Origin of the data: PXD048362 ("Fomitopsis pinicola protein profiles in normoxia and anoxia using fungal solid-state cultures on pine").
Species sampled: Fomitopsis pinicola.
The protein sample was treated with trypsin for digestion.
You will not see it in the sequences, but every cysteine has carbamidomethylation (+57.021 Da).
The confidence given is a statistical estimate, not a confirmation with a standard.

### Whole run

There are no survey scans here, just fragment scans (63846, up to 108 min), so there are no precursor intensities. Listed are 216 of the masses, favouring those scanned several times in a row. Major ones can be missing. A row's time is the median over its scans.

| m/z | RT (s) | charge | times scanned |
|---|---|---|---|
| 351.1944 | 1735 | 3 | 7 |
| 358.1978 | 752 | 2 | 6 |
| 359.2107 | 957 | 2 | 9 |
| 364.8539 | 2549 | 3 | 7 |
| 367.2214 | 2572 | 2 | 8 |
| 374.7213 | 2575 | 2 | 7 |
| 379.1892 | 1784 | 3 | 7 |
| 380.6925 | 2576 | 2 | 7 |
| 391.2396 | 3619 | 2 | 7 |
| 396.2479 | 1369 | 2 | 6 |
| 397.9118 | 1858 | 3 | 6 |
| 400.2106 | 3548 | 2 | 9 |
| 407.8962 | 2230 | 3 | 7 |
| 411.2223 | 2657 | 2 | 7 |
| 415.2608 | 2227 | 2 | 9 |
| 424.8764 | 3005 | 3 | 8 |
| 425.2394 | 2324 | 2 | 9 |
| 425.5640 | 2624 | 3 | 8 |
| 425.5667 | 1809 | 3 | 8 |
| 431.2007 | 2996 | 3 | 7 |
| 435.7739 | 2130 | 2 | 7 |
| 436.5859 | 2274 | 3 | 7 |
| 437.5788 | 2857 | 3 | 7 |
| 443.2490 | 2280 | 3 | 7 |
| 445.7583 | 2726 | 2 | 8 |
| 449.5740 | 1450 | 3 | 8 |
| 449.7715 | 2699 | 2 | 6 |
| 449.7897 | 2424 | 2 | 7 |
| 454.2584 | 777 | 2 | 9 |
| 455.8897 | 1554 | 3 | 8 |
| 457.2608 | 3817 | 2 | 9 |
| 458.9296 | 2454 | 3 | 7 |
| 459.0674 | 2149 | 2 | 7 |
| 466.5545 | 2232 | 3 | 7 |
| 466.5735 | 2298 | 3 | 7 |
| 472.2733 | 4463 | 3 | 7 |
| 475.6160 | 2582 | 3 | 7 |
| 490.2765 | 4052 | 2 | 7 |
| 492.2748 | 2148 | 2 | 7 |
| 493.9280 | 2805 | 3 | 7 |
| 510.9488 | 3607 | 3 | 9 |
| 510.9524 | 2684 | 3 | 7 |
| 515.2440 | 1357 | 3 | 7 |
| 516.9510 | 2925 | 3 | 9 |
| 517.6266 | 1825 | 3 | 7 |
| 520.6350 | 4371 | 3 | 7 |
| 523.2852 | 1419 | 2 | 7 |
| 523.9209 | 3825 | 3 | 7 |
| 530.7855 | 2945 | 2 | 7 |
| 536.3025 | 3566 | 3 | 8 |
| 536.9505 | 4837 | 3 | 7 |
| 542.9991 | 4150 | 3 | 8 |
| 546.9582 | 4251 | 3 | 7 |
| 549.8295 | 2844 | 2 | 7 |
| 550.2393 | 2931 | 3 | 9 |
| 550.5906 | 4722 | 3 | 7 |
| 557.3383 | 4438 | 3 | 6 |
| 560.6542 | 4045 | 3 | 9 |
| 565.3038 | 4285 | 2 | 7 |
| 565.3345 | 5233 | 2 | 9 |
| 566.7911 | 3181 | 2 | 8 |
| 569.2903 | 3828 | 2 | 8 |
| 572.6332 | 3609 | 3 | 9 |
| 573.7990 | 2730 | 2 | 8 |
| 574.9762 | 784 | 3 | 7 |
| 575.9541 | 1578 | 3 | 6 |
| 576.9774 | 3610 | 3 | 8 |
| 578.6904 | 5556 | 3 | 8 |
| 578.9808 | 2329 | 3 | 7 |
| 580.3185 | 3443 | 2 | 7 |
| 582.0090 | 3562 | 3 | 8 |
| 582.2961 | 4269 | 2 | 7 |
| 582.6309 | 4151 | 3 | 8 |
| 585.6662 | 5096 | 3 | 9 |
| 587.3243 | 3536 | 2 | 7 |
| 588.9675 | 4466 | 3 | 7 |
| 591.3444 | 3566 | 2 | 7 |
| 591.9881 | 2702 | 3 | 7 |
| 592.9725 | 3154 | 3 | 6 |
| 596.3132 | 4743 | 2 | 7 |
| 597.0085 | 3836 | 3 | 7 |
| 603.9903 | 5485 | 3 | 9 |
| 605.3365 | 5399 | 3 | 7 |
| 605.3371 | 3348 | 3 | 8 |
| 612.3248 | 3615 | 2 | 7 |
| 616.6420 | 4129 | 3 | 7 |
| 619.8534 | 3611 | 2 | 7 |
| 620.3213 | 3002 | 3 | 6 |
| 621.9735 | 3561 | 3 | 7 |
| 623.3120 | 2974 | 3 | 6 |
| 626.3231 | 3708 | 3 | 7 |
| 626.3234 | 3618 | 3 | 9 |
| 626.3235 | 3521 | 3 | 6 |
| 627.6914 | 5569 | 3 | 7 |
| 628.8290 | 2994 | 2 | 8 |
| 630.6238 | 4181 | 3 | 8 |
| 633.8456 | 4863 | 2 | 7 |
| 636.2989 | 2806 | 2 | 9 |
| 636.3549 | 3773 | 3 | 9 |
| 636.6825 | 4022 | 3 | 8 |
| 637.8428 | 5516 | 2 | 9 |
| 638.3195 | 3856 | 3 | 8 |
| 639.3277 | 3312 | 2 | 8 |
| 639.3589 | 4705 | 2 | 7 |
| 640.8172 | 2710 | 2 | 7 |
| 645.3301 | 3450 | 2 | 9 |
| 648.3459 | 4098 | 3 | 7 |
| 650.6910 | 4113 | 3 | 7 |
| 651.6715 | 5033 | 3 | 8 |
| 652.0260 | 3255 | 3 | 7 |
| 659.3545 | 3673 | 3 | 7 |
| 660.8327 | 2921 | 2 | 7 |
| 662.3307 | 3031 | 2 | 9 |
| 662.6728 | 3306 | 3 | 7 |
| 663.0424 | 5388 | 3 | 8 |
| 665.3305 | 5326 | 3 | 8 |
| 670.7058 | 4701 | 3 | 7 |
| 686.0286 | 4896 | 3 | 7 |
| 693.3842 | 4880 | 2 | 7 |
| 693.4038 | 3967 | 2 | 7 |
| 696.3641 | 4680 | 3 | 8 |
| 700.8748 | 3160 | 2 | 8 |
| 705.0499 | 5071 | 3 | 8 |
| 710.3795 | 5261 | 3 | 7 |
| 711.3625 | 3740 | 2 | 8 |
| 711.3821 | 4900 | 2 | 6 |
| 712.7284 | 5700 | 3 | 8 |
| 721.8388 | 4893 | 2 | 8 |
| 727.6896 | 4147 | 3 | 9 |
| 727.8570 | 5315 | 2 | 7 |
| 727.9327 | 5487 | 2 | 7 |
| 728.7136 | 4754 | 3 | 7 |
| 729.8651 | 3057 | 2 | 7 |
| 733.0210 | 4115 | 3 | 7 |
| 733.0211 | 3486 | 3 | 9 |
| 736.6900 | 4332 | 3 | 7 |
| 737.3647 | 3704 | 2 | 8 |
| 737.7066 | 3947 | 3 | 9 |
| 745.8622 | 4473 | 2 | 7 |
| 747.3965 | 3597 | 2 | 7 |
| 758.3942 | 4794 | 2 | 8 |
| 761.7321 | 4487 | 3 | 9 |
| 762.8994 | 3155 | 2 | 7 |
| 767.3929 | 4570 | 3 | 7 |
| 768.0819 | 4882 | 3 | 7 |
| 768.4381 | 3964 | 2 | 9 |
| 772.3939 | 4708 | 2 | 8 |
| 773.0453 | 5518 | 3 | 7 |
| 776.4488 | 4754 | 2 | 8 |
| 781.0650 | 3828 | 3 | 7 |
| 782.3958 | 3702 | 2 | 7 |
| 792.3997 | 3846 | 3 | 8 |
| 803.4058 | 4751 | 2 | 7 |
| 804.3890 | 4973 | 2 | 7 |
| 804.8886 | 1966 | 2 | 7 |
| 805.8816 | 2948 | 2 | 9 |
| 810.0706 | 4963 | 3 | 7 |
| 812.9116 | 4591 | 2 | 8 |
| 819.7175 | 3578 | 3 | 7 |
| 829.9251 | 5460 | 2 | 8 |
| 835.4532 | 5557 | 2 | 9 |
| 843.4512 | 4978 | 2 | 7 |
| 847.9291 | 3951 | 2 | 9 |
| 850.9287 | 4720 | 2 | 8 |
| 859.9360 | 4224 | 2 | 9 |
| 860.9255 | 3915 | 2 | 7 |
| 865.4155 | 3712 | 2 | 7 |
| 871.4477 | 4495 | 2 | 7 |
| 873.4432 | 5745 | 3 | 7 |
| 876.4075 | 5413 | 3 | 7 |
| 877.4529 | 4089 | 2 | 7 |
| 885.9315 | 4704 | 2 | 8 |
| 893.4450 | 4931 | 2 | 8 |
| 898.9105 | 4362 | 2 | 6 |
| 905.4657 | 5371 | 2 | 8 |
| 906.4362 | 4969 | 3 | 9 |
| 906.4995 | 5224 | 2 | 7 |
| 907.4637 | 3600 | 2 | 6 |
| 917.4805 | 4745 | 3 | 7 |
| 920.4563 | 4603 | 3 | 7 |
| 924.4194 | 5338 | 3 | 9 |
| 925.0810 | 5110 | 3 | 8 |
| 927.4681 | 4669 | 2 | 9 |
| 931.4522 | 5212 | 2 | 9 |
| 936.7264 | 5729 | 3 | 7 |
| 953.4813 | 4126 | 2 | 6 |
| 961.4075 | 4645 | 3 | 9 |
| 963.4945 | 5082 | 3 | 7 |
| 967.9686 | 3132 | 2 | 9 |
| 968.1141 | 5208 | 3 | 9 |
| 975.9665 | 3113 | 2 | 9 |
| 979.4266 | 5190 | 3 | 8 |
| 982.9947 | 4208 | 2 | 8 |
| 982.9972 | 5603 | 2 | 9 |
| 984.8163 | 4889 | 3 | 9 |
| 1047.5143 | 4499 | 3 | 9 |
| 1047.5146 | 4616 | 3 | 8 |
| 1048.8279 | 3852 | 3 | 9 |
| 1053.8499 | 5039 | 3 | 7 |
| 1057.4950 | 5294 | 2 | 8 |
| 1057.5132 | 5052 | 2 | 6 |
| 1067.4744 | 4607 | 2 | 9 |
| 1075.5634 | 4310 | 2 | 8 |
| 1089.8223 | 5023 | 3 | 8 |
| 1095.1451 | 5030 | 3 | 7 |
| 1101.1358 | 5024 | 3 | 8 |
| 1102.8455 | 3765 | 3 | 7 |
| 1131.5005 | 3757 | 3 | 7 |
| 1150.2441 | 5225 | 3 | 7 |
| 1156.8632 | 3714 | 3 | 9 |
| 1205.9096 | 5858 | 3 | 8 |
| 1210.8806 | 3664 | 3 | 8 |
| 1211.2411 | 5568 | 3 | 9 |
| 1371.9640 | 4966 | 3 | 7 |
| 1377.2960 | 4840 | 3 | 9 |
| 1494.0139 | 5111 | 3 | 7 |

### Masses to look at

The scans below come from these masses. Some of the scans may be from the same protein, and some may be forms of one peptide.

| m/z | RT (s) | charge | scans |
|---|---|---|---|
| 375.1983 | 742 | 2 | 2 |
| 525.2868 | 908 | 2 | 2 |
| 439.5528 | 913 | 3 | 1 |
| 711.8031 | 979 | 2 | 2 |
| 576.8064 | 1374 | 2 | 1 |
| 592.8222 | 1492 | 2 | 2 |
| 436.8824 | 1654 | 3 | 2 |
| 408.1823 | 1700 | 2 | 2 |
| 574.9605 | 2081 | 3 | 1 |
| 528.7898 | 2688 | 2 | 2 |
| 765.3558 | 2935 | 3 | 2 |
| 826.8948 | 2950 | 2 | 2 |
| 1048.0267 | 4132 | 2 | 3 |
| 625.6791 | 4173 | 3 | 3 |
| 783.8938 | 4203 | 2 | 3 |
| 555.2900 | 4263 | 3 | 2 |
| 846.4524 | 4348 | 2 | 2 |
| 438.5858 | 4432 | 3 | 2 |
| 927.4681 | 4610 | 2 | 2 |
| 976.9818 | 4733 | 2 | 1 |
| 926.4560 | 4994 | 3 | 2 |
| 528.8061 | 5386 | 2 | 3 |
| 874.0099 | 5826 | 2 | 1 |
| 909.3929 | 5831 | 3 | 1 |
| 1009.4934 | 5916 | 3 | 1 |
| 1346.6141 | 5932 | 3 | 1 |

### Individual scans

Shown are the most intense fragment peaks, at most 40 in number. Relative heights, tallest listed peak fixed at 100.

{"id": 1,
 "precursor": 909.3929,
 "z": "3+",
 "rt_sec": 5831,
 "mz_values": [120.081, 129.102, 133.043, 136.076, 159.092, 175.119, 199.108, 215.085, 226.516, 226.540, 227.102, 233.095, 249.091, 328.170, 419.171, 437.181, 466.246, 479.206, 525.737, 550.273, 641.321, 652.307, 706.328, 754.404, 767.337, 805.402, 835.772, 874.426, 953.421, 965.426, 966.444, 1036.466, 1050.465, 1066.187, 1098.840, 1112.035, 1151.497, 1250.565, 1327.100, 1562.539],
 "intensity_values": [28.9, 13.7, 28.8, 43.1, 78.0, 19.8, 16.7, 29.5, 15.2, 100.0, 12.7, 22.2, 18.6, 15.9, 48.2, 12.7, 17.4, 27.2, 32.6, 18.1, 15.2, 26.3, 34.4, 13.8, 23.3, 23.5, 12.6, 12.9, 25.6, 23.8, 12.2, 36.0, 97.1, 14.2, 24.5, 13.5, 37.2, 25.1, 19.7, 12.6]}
Match: YSWIPSTFAGYGDACPWDADYQR
Chance of being right: 0.90
Other possibilities: nothing close
Explained peaks:
- 120.081: imm. F
- 133.043: imm. C(cam)
- 136.076: imm. Y
- 159.092: imm. W
- 175.119: y1
- 233.095: b2-H2O
- 419.171: b3-H2O
- 437.181: b3
- 466.246: y3
- 525.737: y8++
- 550.273: b4
- 652.307: y5
- 767.337: y6
- 953.421: y7
- 1050.465: y8

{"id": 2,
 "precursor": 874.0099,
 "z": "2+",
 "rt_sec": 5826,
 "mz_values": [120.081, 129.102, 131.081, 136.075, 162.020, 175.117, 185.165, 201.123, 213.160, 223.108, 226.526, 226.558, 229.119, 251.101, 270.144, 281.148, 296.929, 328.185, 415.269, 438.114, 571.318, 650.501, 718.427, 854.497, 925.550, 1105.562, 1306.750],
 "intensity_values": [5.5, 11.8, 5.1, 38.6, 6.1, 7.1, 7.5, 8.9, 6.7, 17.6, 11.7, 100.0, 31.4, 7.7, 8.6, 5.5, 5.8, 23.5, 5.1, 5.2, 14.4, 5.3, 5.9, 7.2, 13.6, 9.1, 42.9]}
Match: VEVLPNGLAGIIPGLER
Chance of being right: 0.90
Other possibilities: nothing close
Explained peaks:
- 175.117: y1
- 201.123: a2
- 229.119: b2
- 328.185: b3
- 571.318: y5
- 854.497: y8
- 925.550: y9
- 1306.750: y13

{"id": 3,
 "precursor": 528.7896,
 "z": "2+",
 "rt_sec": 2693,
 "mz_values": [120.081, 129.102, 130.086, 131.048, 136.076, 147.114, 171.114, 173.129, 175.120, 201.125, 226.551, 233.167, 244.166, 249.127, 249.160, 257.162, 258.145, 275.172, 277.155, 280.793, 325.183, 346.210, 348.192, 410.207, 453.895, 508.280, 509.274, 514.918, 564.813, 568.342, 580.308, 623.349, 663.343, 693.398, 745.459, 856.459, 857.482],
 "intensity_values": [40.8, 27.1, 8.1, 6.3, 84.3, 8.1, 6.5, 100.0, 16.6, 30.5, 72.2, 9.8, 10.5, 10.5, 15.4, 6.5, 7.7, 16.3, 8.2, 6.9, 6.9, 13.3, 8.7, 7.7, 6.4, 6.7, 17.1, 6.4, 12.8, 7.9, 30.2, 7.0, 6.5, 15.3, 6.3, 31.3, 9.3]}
Match: SLYLAYAQK
Chance of being right: 0.99
Other possibilities: nothing close
Explained peaks:
- 129.102: y1-H2O
- 130.086: y1-NH3
- 136.076: imm. Y
- 147.114: y1
- 173.129: a2
- 201.125: b2
- 249.160: internal-LY-CO
- 257.162: y2-H2O
- 258.145: y2-NH3
- 275.172: y2
- 277.155: internal-LY
- 346.210: y3
- 348.192: internal-YLA
- 509.274: y4
- 580.308: y5
- 693.398: y6
- 856.459: y7

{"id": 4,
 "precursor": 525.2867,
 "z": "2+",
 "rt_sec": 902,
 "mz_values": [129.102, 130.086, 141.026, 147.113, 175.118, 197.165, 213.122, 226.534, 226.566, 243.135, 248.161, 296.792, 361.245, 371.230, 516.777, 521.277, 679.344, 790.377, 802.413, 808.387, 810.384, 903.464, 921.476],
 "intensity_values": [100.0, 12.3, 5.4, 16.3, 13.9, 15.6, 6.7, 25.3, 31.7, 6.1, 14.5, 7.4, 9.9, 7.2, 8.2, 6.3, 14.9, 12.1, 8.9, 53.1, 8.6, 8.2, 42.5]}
Match: KLEGTCLTK
Chance of being right: 0.99
Other possibilities: nothing close
Explained peaks:
- 129.102: y1-H2O
- 130.086: y1-NH3
- 147.113: y1
- 243.135: internal-LE
- 248.161: y2
- 361.245: y3
- 371.230: b3
- 516.777: precursor-NH3++
- 521.277: y4
- 679.344: y6
- 790.377: y7-H2O
- 802.413: b7
- 808.387: y7
- 903.464: b8
- 921.476: y8

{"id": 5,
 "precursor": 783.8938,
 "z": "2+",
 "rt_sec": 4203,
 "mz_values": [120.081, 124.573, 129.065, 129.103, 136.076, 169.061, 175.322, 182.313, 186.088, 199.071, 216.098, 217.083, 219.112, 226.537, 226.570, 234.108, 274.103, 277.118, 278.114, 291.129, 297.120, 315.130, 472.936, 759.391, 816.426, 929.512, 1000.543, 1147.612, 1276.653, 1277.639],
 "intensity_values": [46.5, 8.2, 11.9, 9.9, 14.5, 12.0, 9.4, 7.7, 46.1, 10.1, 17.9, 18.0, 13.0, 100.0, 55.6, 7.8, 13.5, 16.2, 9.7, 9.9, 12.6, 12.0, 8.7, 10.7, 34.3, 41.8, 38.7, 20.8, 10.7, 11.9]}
Match: KPAYDGIAIAFEGQS
Chance of being right: 0.90
Other possibilities: nothing close
Explained peaks:
- 120.081: imm. F
- 136.076: imm. Y
- 186.088: internal-GQ
- 216.098: y2-H2O
- 217.083: y2-NH3
- 219.112: internal-AF
- 234.108: y2
- 274.103: y3-NH3
- 277.118: internal-FE
- 291.129: y3
- 297.120: internal-EGQ-H2O
- 315.130: internal-EGQ
- 816.426: b8
- 929.512: b9
- 1000.543: b10
- 1147.612: b11
- 1276.653: b12

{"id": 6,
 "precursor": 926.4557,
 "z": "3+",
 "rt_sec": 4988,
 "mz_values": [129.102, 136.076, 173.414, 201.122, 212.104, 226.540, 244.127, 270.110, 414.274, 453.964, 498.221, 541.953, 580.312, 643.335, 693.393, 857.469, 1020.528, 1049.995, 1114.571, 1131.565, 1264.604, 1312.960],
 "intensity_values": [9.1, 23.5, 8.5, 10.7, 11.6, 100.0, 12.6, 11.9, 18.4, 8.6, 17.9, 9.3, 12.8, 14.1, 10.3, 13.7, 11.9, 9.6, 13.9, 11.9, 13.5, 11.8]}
Match: LPSPNAISYSTPDGLDEYTLDNPVAK
Chance of being right: 0.90
Other possibilities: nothing close
Explained peaks:
- 129.102: y1-H2O
- 136.076: imm. Y
- 201.122: y2-NH3
- 270.110: internal-PDG
- 414.274: y4
- 498.221: internal-PDGLD
- 580.312: b6
- 643.335: y6
- 693.393: b7
- 857.469: y8
- 1020.528: y9
- 1131.565: b11
- 1264.604: y11

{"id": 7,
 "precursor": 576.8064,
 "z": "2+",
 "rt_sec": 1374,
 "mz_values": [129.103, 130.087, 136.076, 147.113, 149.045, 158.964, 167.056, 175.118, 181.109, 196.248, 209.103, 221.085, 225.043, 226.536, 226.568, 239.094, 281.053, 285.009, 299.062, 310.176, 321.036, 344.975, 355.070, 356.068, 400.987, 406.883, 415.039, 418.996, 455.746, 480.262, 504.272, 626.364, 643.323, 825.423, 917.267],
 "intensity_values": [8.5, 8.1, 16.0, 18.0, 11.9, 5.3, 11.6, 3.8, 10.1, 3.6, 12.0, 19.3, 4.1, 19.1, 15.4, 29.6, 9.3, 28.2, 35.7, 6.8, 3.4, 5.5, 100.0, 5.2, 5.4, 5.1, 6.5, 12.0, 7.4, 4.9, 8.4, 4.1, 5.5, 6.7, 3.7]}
Match: HAGTIYVTYK
Chance of being right: 0.99
Other possibilities: nothing close
Explained peaks:
- 129.103: y1-H2O
- 130.087: y1-NH3
- 136.076: imm. Y
- 147.113: y1
- 181.109: a2
- 209.103: b2
- 310.176: y2
- 643.323: b6
- 825.423: b8-H2O

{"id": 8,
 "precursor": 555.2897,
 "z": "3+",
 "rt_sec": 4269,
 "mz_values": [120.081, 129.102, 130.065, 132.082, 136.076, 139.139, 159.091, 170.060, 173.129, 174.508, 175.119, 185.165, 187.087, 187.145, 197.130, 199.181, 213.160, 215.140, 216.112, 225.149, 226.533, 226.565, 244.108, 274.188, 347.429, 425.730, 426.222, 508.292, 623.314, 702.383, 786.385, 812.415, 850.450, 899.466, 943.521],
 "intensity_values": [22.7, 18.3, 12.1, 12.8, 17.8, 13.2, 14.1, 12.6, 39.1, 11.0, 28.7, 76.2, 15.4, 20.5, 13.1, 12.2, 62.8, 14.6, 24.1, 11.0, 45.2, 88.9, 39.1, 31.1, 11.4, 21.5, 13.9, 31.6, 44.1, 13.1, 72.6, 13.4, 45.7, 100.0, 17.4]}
Match: GWESLAGLPHINDVR
Chance of being right: 0.90
Other possibilities: nothing close
Explained peaks:
- 159.091: imm. W
- 175.119: y1
- 216.112: a2
- 244.108: b2
- 274.188: y2
- 425.730: y7++
- 850.450: y7

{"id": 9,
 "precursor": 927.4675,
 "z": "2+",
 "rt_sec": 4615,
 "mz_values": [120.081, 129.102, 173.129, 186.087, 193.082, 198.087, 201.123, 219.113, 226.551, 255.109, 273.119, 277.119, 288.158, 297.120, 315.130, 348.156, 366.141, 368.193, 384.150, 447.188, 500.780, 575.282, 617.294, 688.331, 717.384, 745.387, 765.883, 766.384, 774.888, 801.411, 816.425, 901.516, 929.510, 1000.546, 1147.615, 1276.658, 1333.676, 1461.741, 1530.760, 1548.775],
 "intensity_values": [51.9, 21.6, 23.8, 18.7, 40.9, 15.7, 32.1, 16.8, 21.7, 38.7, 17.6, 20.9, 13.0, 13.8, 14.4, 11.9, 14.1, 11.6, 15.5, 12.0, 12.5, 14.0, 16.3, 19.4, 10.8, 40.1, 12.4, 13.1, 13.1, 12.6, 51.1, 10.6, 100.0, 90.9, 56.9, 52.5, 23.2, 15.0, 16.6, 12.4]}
Against scan 5, the neutral mass is about 287.15 Da heavier. The peaks in common include scan 5's b8, b9, b10, b11 and b12.
Match: KPAYDGIAIAFEGQSISS
Chance of being right: 0.99
Other possibilities: nothing close
Explained peaks:
- 120.081: imm. F
- 173.129: internal-SI-CO
- 186.087: internal-GQ
- 193.082: y2
- 201.123: internal-SI
- 219.113: internal-AF
- 255.109: internal-GQS-H2O
- 273.119: internal-GQS
- 277.119: internal-FE
- 288.158: y3-H2O
- 297.120: internal-EGQ-H2O
- 315.130: internal-EGQ
- 348.156: internal-AFE
- 447.188: internal-PAYD
- 500.780: b10++
- 575.282: b5
- 617.294: internal-PAYDGI
- 745.387: b7
- 765.883: b15-H2O++
- 766.384: b15-H2O++ iso1
- 774.888: b15++
- 816.425: b8
- 901.516: a9
- 929.510: b9
- 1000.546: b10
- 1147.615: b11
- 1276.658: b12
- 1333.676: b13
- 1461.741: b14
- 1530.760: b15-H2O
- 1548.775: b15

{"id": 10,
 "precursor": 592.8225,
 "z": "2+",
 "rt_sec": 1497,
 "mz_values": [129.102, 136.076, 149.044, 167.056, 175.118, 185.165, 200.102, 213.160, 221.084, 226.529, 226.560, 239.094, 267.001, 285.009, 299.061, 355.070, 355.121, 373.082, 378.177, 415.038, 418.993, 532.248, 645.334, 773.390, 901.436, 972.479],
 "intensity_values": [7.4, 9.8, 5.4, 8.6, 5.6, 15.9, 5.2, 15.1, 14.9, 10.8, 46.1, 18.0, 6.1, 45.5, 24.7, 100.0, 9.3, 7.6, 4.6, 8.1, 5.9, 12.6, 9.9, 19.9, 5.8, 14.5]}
Match: VLAQGAIGDNAR
Chance of being right: 0.99
Other possibilities: nothing close
Explained peaks:
- 175.118: y1
- 185.165: a2
- 213.160: b2
- 532.248: y5
- 645.334: y6
- 773.390: y8
- 901.436: y9
- 972.479: y10

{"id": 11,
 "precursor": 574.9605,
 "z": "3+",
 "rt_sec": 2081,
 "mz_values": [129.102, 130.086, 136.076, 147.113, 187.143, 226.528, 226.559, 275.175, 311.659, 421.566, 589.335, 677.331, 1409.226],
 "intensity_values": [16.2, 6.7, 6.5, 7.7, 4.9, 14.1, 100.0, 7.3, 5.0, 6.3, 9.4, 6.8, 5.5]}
Match: KAYQDAENTLNSIQK
Chance of being right: 0.90
Other possibilities: nothing close
Explained peaks:
- 129.102: y1-H2O
- 130.086: y1-NH3
- 136.076: imm. Y
- 147.113: y1
- 275.175: y2
- 589.335: y5
- 677.331: b6

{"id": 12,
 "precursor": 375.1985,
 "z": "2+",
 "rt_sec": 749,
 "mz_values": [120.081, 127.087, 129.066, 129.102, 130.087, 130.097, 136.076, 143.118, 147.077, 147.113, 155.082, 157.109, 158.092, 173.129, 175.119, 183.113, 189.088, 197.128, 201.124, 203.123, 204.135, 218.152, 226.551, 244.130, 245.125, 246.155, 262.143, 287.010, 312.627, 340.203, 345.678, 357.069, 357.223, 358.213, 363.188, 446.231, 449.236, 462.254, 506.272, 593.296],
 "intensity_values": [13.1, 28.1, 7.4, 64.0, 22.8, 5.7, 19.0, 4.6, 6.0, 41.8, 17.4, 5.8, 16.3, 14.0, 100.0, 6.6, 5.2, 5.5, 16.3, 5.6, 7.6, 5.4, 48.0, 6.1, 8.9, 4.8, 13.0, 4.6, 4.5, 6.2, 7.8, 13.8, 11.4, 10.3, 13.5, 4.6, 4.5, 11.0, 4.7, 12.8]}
Match: not identified

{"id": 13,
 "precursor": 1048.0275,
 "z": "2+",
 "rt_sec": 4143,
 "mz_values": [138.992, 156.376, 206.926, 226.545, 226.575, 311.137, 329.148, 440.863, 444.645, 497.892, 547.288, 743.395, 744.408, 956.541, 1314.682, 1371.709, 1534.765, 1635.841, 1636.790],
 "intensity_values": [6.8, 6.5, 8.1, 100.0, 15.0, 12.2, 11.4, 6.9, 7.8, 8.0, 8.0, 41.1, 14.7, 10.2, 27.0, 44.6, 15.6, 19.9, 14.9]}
Match: SGTTITYGPFNNVPVTAEAR
Chance of being right: 0.90
Other possibilities: nothing close
Explained peaks:
- 329.148: b4-H2O
- 547.288: y5
- 743.395: y7
- 1314.682: y12
- 1371.709: y13
- 1534.765: y14
- 1635.841: y15

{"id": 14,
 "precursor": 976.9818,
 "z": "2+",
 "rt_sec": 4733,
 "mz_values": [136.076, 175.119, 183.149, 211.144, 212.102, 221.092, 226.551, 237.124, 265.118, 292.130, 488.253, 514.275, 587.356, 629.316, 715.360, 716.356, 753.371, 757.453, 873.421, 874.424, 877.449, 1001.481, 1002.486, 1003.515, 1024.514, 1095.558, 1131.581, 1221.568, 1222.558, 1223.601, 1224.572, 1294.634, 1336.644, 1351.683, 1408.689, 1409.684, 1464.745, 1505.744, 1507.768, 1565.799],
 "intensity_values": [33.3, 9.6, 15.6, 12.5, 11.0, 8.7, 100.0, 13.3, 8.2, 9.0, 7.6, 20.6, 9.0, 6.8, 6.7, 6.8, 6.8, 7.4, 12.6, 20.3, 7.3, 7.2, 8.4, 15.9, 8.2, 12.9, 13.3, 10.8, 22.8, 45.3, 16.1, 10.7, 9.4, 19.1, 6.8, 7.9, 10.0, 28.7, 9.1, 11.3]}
Match: LGYNPNYQDMAVLEAVR
Chance of being right: 0.99
Other possibilities: nothing close
Explained peaks:
- 136.076: imm. Y
- 175.119: y1
- 587.356: y5
- 753.371: y13++
- 757.453: y7
- 1003.515: y9
- 1131.581: y10
- 1294.634: y11
- 1408.689: y12
- 1409.684: y12 iso1
- 1505.744: y13

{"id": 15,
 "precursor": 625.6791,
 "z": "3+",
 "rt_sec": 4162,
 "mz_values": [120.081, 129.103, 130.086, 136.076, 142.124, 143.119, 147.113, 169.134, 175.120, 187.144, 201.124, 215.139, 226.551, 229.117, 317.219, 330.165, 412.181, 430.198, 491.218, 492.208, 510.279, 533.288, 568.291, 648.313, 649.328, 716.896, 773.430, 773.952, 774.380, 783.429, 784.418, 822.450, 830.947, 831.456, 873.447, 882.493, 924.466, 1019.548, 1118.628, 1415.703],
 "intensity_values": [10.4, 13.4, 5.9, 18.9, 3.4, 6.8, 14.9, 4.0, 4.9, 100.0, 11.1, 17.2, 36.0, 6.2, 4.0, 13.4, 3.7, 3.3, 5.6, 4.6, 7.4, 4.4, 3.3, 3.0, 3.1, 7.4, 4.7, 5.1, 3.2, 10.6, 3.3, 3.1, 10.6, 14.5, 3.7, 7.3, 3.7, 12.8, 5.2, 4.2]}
Match: TIDLGGSLVHVTTTYAVK
Chance of being right: 0.99
Other possibilities: nothing close
Explained peaks:
- 129.103: y1-H2O
- 130.086: y1-NH3
- 136.076: imm. Y
- 147.113: y1
- 187.144: a2
- 201.124: internal-SL
- 215.139: b2
- 229.117: internal-ID
- 317.219: y3
- 330.165: b3
- 510.279: y9++
- 716.896: y14++
- 773.430: y15++
- 783.429: y7
- 822.450: y16-NH3++
- 830.947: y16++
- 831.456: y16++ iso1
- 882.493: y8
- 1019.548: y9
- 1118.628: y10

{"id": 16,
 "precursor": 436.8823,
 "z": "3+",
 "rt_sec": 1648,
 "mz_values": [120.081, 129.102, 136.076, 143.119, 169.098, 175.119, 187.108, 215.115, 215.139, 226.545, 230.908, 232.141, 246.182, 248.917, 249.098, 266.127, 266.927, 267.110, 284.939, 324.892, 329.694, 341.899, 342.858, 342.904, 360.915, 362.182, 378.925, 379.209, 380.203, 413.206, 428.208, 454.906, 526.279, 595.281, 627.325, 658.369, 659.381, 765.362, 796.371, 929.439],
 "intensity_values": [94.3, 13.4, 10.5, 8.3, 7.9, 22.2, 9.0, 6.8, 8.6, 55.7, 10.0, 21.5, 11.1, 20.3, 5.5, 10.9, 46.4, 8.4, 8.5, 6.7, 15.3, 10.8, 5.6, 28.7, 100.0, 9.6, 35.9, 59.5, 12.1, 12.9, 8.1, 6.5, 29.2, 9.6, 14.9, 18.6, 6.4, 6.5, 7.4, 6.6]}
Match: LEHQSSTFFGR
Chance of being right: 0.99
Other possibilities: nothing close
Explained peaks:
- 120.081: imm. F
- 175.119: y1
- 215.115: y2-NH3
- 215.139: a2
- 232.141: y2
- 362.182: b3-H2O
- 379.209: y3
- 526.279: y4
- 595.281: b5
- 627.325: y5
- 765.362: b7-H2O
- 929.439: y8

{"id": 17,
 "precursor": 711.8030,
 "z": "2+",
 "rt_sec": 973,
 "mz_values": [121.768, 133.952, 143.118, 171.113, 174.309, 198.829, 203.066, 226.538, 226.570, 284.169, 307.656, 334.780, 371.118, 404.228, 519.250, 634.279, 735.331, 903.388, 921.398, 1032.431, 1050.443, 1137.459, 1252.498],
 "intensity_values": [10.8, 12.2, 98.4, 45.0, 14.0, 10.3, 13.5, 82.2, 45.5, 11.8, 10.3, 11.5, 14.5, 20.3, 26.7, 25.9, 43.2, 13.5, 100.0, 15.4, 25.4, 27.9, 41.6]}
Match: GIDSEGETDN(deam)SAAR
Chance of being right: 0.99
Other possibilities: nothing close
Explained peaks:
- 143.118: a2
- 171.113: b2
- 203.066: internal-DS
- 404.228: y4
- 519.250: y5
- 634.279: y6
- 735.331: y7
- 903.388: y9-H2O
- 921.398: y9
- 1032.431: y10-H2O
- 1050.443: y10
- 1137.459: y11
- 1252.498: y12

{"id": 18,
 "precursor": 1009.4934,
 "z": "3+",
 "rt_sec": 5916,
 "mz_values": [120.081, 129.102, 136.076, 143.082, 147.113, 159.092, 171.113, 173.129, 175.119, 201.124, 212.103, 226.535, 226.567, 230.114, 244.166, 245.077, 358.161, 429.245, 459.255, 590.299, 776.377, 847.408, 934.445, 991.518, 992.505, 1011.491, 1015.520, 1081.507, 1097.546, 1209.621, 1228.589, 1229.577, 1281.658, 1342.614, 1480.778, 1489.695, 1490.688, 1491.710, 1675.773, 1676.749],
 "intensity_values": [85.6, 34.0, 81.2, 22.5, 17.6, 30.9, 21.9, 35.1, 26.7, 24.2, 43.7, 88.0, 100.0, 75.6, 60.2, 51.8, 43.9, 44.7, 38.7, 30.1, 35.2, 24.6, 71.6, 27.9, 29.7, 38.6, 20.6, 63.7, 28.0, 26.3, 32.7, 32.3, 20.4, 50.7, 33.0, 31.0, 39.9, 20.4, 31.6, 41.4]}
Match: EDIFYDTLGTDYISLALTTAHAADPNAK
Chance of being right: 0.90
Other possibilities: nothing close
Explained peaks:
- 120.081: imm. F
- 129.102: y1-H2O
- 136.076: imm. Y
- 147.113: y1
- 201.124: y2-NH3
- 245.077: b2
- 358.161: b3
- 429.245: y4
- 1015.520: y20++
- 1209.621: y12
- 1480.778: y15

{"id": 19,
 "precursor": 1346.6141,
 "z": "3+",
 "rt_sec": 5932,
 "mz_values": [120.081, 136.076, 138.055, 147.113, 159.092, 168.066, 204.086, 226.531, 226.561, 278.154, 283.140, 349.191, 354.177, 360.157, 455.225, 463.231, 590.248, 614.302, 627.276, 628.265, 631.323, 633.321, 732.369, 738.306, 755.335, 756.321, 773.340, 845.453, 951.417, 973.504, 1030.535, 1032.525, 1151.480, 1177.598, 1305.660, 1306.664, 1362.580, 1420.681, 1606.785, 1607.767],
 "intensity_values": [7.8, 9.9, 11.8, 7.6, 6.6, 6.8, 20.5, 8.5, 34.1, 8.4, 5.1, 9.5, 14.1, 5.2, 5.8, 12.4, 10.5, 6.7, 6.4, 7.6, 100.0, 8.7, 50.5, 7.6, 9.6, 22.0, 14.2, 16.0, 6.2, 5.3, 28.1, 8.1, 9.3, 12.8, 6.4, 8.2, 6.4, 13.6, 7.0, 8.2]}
Match: GSAVDNTQPEFTDPTYMSIFETWDQFGQITPANAMK
Chance of being right: 0.90
Other possibilities: nothing close
Explained peaks:
- 120.081: imm. F
- 136.076: imm. Y
- 147.113: y1
- 159.092: imm. W
- 278.154: y2
- 283.140: internal-PAN
- 349.191: y3
- 354.177: internal-PANA
- 463.231: y4
- 590.248: internal-PEFTD
- 614.302: y6-NH3
- 627.276: b7-H2O
- 628.265: b7-NH3
- 631.323: y6
- 732.369: y7
- 755.335: b8-H2O
- 756.321: b8-NH3
- 773.340: b8
- 845.453: y8
- 973.504: y9
- 1030.535: y10
- 1177.598: y11
- 1305.660: y12
- 1306.664: y12 iso1
- 1362.580: b13
- 1420.681: y13
- 1606.785: y14

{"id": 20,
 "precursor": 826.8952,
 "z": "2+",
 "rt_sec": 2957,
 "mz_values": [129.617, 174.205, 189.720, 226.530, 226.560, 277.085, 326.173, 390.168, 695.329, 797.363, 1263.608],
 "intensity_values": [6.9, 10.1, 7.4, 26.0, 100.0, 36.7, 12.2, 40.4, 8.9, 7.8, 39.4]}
Match: M(ox)ELPATDALYEQQK
Chance of being right: 0.60
Other possibilities: nothing close
Explained peaks:
- 277.085: b2
- 326.173: b3-CH4SO
- 390.168: b3
- 695.329: y5
- 1263.608: y11

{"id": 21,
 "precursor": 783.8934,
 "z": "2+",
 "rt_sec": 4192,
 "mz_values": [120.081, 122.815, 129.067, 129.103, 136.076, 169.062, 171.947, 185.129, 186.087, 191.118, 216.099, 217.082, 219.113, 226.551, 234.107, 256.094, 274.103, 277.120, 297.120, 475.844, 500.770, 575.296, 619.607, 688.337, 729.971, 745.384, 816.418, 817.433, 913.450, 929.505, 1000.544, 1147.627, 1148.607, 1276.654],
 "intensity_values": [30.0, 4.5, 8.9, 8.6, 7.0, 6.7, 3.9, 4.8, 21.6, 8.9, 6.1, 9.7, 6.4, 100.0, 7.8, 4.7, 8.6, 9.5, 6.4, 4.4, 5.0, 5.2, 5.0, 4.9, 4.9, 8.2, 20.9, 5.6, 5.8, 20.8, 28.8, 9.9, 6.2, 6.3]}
The same precursor as scan 5 and at about the same time. The peaks in common include that scan's b8, b9, b10, b11, b12 and y2.
Match: KPAYDGIAIAFEGQS
Chance of being right: 0.99
Other possibilities: nothing close
Explained peaks:
- 120.081: imm. F
- 136.076: imm. Y
- 185.129: internal-IA
- 186.087: internal-GQ
- 191.118: internal-AF-CO
- 216.099: y2-H2O
- 217.082: y2-NH3
- 219.113: internal-AF
- 234.107: y2
- 274.103: y3-NH3
- 500.770: b10++
- 745.384: b7
- 816.418: b8
- 929.505: b9
- 1000.544: b10
- 1147.627: b11
- 1276.654: b12

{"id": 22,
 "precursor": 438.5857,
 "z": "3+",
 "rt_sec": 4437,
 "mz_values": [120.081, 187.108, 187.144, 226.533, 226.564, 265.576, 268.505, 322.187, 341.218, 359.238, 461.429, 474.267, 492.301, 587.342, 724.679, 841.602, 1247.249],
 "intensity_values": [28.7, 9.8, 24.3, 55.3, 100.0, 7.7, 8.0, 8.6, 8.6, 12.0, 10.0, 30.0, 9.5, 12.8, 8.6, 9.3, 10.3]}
Match: EKALGDILDALR
Chance of being right: 0.90
Other possibilities: nothing close
Explained peaks:
- 359.238: y3
- 474.267: y4
- 587.342: y5

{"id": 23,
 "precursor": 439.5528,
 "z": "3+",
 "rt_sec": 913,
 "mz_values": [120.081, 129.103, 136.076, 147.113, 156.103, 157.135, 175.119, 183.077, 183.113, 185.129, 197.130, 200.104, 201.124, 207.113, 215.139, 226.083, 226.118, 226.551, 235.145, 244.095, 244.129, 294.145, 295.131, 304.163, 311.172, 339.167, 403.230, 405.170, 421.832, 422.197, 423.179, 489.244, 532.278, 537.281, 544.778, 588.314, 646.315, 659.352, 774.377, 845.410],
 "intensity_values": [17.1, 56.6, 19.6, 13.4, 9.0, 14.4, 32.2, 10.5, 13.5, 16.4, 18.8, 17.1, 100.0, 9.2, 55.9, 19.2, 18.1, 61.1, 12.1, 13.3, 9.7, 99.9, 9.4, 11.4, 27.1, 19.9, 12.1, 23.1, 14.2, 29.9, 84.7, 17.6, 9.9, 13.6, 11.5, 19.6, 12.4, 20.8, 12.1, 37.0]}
Match: DLDKAQNEVER
Chance of being right: 0.99
Other possibilities: nothing close
Explained peaks:
- 175.119: y1
- 201.124: a2
- 304.163: y2
- 403.230: y3
- 532.278: y4
- 544.778: y9++
- 646.315: y5
- 774.377: y6
- 845.410: y7

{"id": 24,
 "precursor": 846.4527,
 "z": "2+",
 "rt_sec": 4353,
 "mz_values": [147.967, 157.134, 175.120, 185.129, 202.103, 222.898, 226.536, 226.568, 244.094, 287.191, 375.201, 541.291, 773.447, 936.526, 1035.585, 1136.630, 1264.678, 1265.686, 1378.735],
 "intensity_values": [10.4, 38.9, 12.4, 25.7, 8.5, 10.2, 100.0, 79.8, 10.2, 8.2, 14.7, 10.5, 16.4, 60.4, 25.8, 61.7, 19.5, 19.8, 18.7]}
Match: ALENGATVYTLALAER
Chance of being right: 0.99
Other possibilities: nothing close
Explained peaks:
- 157.134: a2
- 175.120: y1
- 185.129: b2
- 244.094: internal-EN
- 375.201: y3
- 773.447: y7
- 936.526: y8
- 1035.585: y9
- 1136.630: y10
- 1264.678: y12
- 1265.686: y12 iso1
- 1378.735: y13

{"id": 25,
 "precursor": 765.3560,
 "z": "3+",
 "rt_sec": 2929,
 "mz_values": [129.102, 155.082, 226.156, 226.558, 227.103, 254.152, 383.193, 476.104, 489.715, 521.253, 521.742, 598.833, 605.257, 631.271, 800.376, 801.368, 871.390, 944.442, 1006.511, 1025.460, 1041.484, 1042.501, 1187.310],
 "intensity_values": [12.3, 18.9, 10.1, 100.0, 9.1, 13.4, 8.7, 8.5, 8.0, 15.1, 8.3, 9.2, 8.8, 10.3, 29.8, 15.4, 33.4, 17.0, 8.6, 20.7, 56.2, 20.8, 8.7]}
Match: FTHWNNAPGVEPGSPEYYTK
Chance of being right: 0.90
Other possibilities: nothing close
Explained peaks:
- 129.102: y1-H2O
- 254.152: internal-PGV
- 383.193: internal-PGVE
- 521.253: y9++
- 631.271: internal-PGSPEY
- 800.376: y6
- 871.390: b7
- 944.442: y8
- 1025.460: b9
- 1041.484: y9

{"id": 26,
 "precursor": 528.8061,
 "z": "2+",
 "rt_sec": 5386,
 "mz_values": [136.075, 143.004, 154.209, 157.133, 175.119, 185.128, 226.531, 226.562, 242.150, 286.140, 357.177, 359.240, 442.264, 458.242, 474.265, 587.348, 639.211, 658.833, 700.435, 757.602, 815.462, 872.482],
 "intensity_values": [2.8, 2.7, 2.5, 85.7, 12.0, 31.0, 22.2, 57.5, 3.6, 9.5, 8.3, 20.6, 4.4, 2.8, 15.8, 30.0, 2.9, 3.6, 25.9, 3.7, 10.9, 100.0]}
Compared with scan 22, the neutral mass is about 257.14 Da lighter. Shared peaks include scan 22's y3, y4 and y5.
Match: ALGDILDALR
Chance of being right: 0.99
Other possibilities: nothing close
Explained peaks:
- 157.133: a2
- 175.119: y1
- 185.128: b2
- 242.150: b3
- 286.140: internal-LGD
- 357.177: b4
- 359.240: y3
- 474.265: y4
- 587.348: y5
- 700.435: y6
- 815.462: y7
- 872.482: y8

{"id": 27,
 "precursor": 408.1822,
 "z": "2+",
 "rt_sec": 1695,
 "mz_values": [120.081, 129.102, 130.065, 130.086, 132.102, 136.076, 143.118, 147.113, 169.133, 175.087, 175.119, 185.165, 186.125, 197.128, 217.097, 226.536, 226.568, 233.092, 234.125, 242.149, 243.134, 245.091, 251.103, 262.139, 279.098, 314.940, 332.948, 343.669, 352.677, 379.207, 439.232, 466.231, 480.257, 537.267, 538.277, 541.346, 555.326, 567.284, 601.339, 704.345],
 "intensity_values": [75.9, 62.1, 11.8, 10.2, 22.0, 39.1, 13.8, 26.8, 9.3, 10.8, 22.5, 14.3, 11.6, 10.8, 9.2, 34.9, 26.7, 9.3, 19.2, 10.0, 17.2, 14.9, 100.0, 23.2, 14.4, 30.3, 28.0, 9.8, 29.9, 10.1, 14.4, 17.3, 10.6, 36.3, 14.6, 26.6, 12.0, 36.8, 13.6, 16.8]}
Match: DYAGFDK
Chance of being right: 0.60
Other possibilities: nothing close
Explained peaks:
- 120.081: imm. F
- 129.102: y1-H2O
- 130.086: y1-NH3
- 136.076: imm. Y
- 147.113: y1
- 251.103: a2
- 262.139: y2
- 279.098: b2
- 466.231: y4
- 537.267: y5

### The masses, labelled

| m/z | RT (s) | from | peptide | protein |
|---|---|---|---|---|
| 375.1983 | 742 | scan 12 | unknown | - |
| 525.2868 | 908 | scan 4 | KLEGTCLTK | Glucosidase 2 subunit beta (S8EF42) |
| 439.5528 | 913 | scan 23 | DLDKAQNEVER | Glucosidase 2 subunit beta (S8EF42) |
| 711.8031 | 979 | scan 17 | GIDSEGETDN(deam)SAAR | Glucosidase 2 subunit beta (S8EF42) |
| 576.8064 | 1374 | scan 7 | HAGTIYVTYK | Dolichyl-diphosphooligosaccharide--protein glycosyltransferase subunit 1 (S8FR41) |
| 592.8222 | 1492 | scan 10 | VLAQGAIGDNAR | Enoyl reductase (ER) domain-containing protein (S8EMH1) |
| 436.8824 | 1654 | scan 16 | LEHQSSTFFGR | Dolichyl-diphosphooligosaccharide--protein glycosyltransferase subunit 1 (S8FR41) |
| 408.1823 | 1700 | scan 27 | DYAGFDK (uncertain) | Dolichyl-diphosphooligosaccharide--protein glycosyltransferase subunit 1 (S8FR41), if the peptide is right |
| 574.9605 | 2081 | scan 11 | KAYQDAENTLNSIQK | Glucosidase 2 subunit beta (S8EF42) |
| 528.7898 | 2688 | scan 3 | SLYLAYAQK | Glucosidase 2 subunit beta (S8EF42) |
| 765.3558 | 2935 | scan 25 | FTHWNNAPGVEPGSPEYYTK | Glucosidase 2 subunit beta (S8EF42) |
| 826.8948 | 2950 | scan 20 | M(ox)ELPATDALYEQQK (uncertain) | Beta-xylanase (S8EDU8), if the peptide is right |
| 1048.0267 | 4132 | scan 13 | SGTTITYGPFNNVPVTAEAR | Dolichyl-diphosphooligosaccharide--protein glycosyltransferase subunit 1 (S8FR41) |
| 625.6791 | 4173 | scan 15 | TIDLGGSLVHVTTTYAVK | Dolichyl-diphosphooligosaccharide--protein glycosyltransferase subunit 1 (S8FR41) |
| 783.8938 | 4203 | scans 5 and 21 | KPAYDGIAIAFEGQS | Beta-xylanase (S8EDU8) |
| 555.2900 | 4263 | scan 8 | GWESLAGLPHINDVR | Glucosidase 2 subunit beta (S8EF42) |
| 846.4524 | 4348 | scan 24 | ALENGATVYTLALAER | Dolichyl-diphosphooligosaccharide--protein glycosyltransferase subunit 1 (S8FR41) |
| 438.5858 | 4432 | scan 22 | EKALGDILDALR | Glucosidase 2 subunit beta (S8EF42) |
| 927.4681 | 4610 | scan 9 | KPAYDGIAIAFEGQSISS | Beta-xylanase (S8EDU8) |
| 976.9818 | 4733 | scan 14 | LGYNPNYQDMAVLEAVR | Glucosidase 2 subunit beta (S8EF42) |
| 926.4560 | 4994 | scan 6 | LPSPNAISYSTPDGLDEYTLDNPVAK | Dolichyl-diphosphooligosaccharide--protein glycosyltransferase subunit 1 (S8FR41) |
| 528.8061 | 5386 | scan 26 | ALGDILDALR | Glucosidase 2 subunit beta (S8EF42) |
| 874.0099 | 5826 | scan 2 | VEVLPNGLAGIIPGLER | Enoyl reductase (ER) domain-containing protein (S8EMH1) |
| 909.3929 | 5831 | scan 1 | YSWIPSTFAGYGDACPWDADYQR | Beta-xylanase (S8EDU8) |
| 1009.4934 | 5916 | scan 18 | EDIFYDTLGTDYISLALTTAHAADPNAK | Beta-xylanase (S8EDU8) |
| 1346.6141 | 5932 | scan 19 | GSAVDNTQPEFTDPTYMSIFETWDQFGQITPANAMK | Beta-xylanase (S8EDU8) |

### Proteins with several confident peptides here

- Scans 1, 5, 9, 18, 19 and 21: 5 peptides of Beta-xylanase (FOMPIDRAFT_150545, S8EDU8, Fomitopsis schrenkii). These scans cover residues 56-91, 183-210 and 324-364 of its 364 residues. Scan 20 may belong here too.
- Scans 2 and 10: 2 peptides of Enoyl reductase (ER) domain-containing protein (FOMPIDRAFT_1156177, S8EMH1, Fomitopsis schrenkii). These scans cover residues 87-98 and 317-333 of its 351 residues.
- Scans 3, 4, 8, 11, 14, 17, 22, 23, 25 and 26: 10 peptides of Glucosidase 2 subunit beta (FOMPIDRAFT_1142619, S8EF42, Fomitopsis schrenkii). These scans cover residues 145-153, 227-270, 366-405, 420-428 and 459-478 of its 541 residues.
- Scans 6, 7, 13, 15, 16 and 24: 6 peptides of Dolichyl-diphosphooligosaccharide--protein glycosyltransferase subunit 1 (FOMPIDRAFT_1022267, S8FR41, Fomitopsis schrenkii). These scans cover residues 35-68, 167-212, 272-282 and 436-445 of its 482 residues. Scan 27 may belong here too.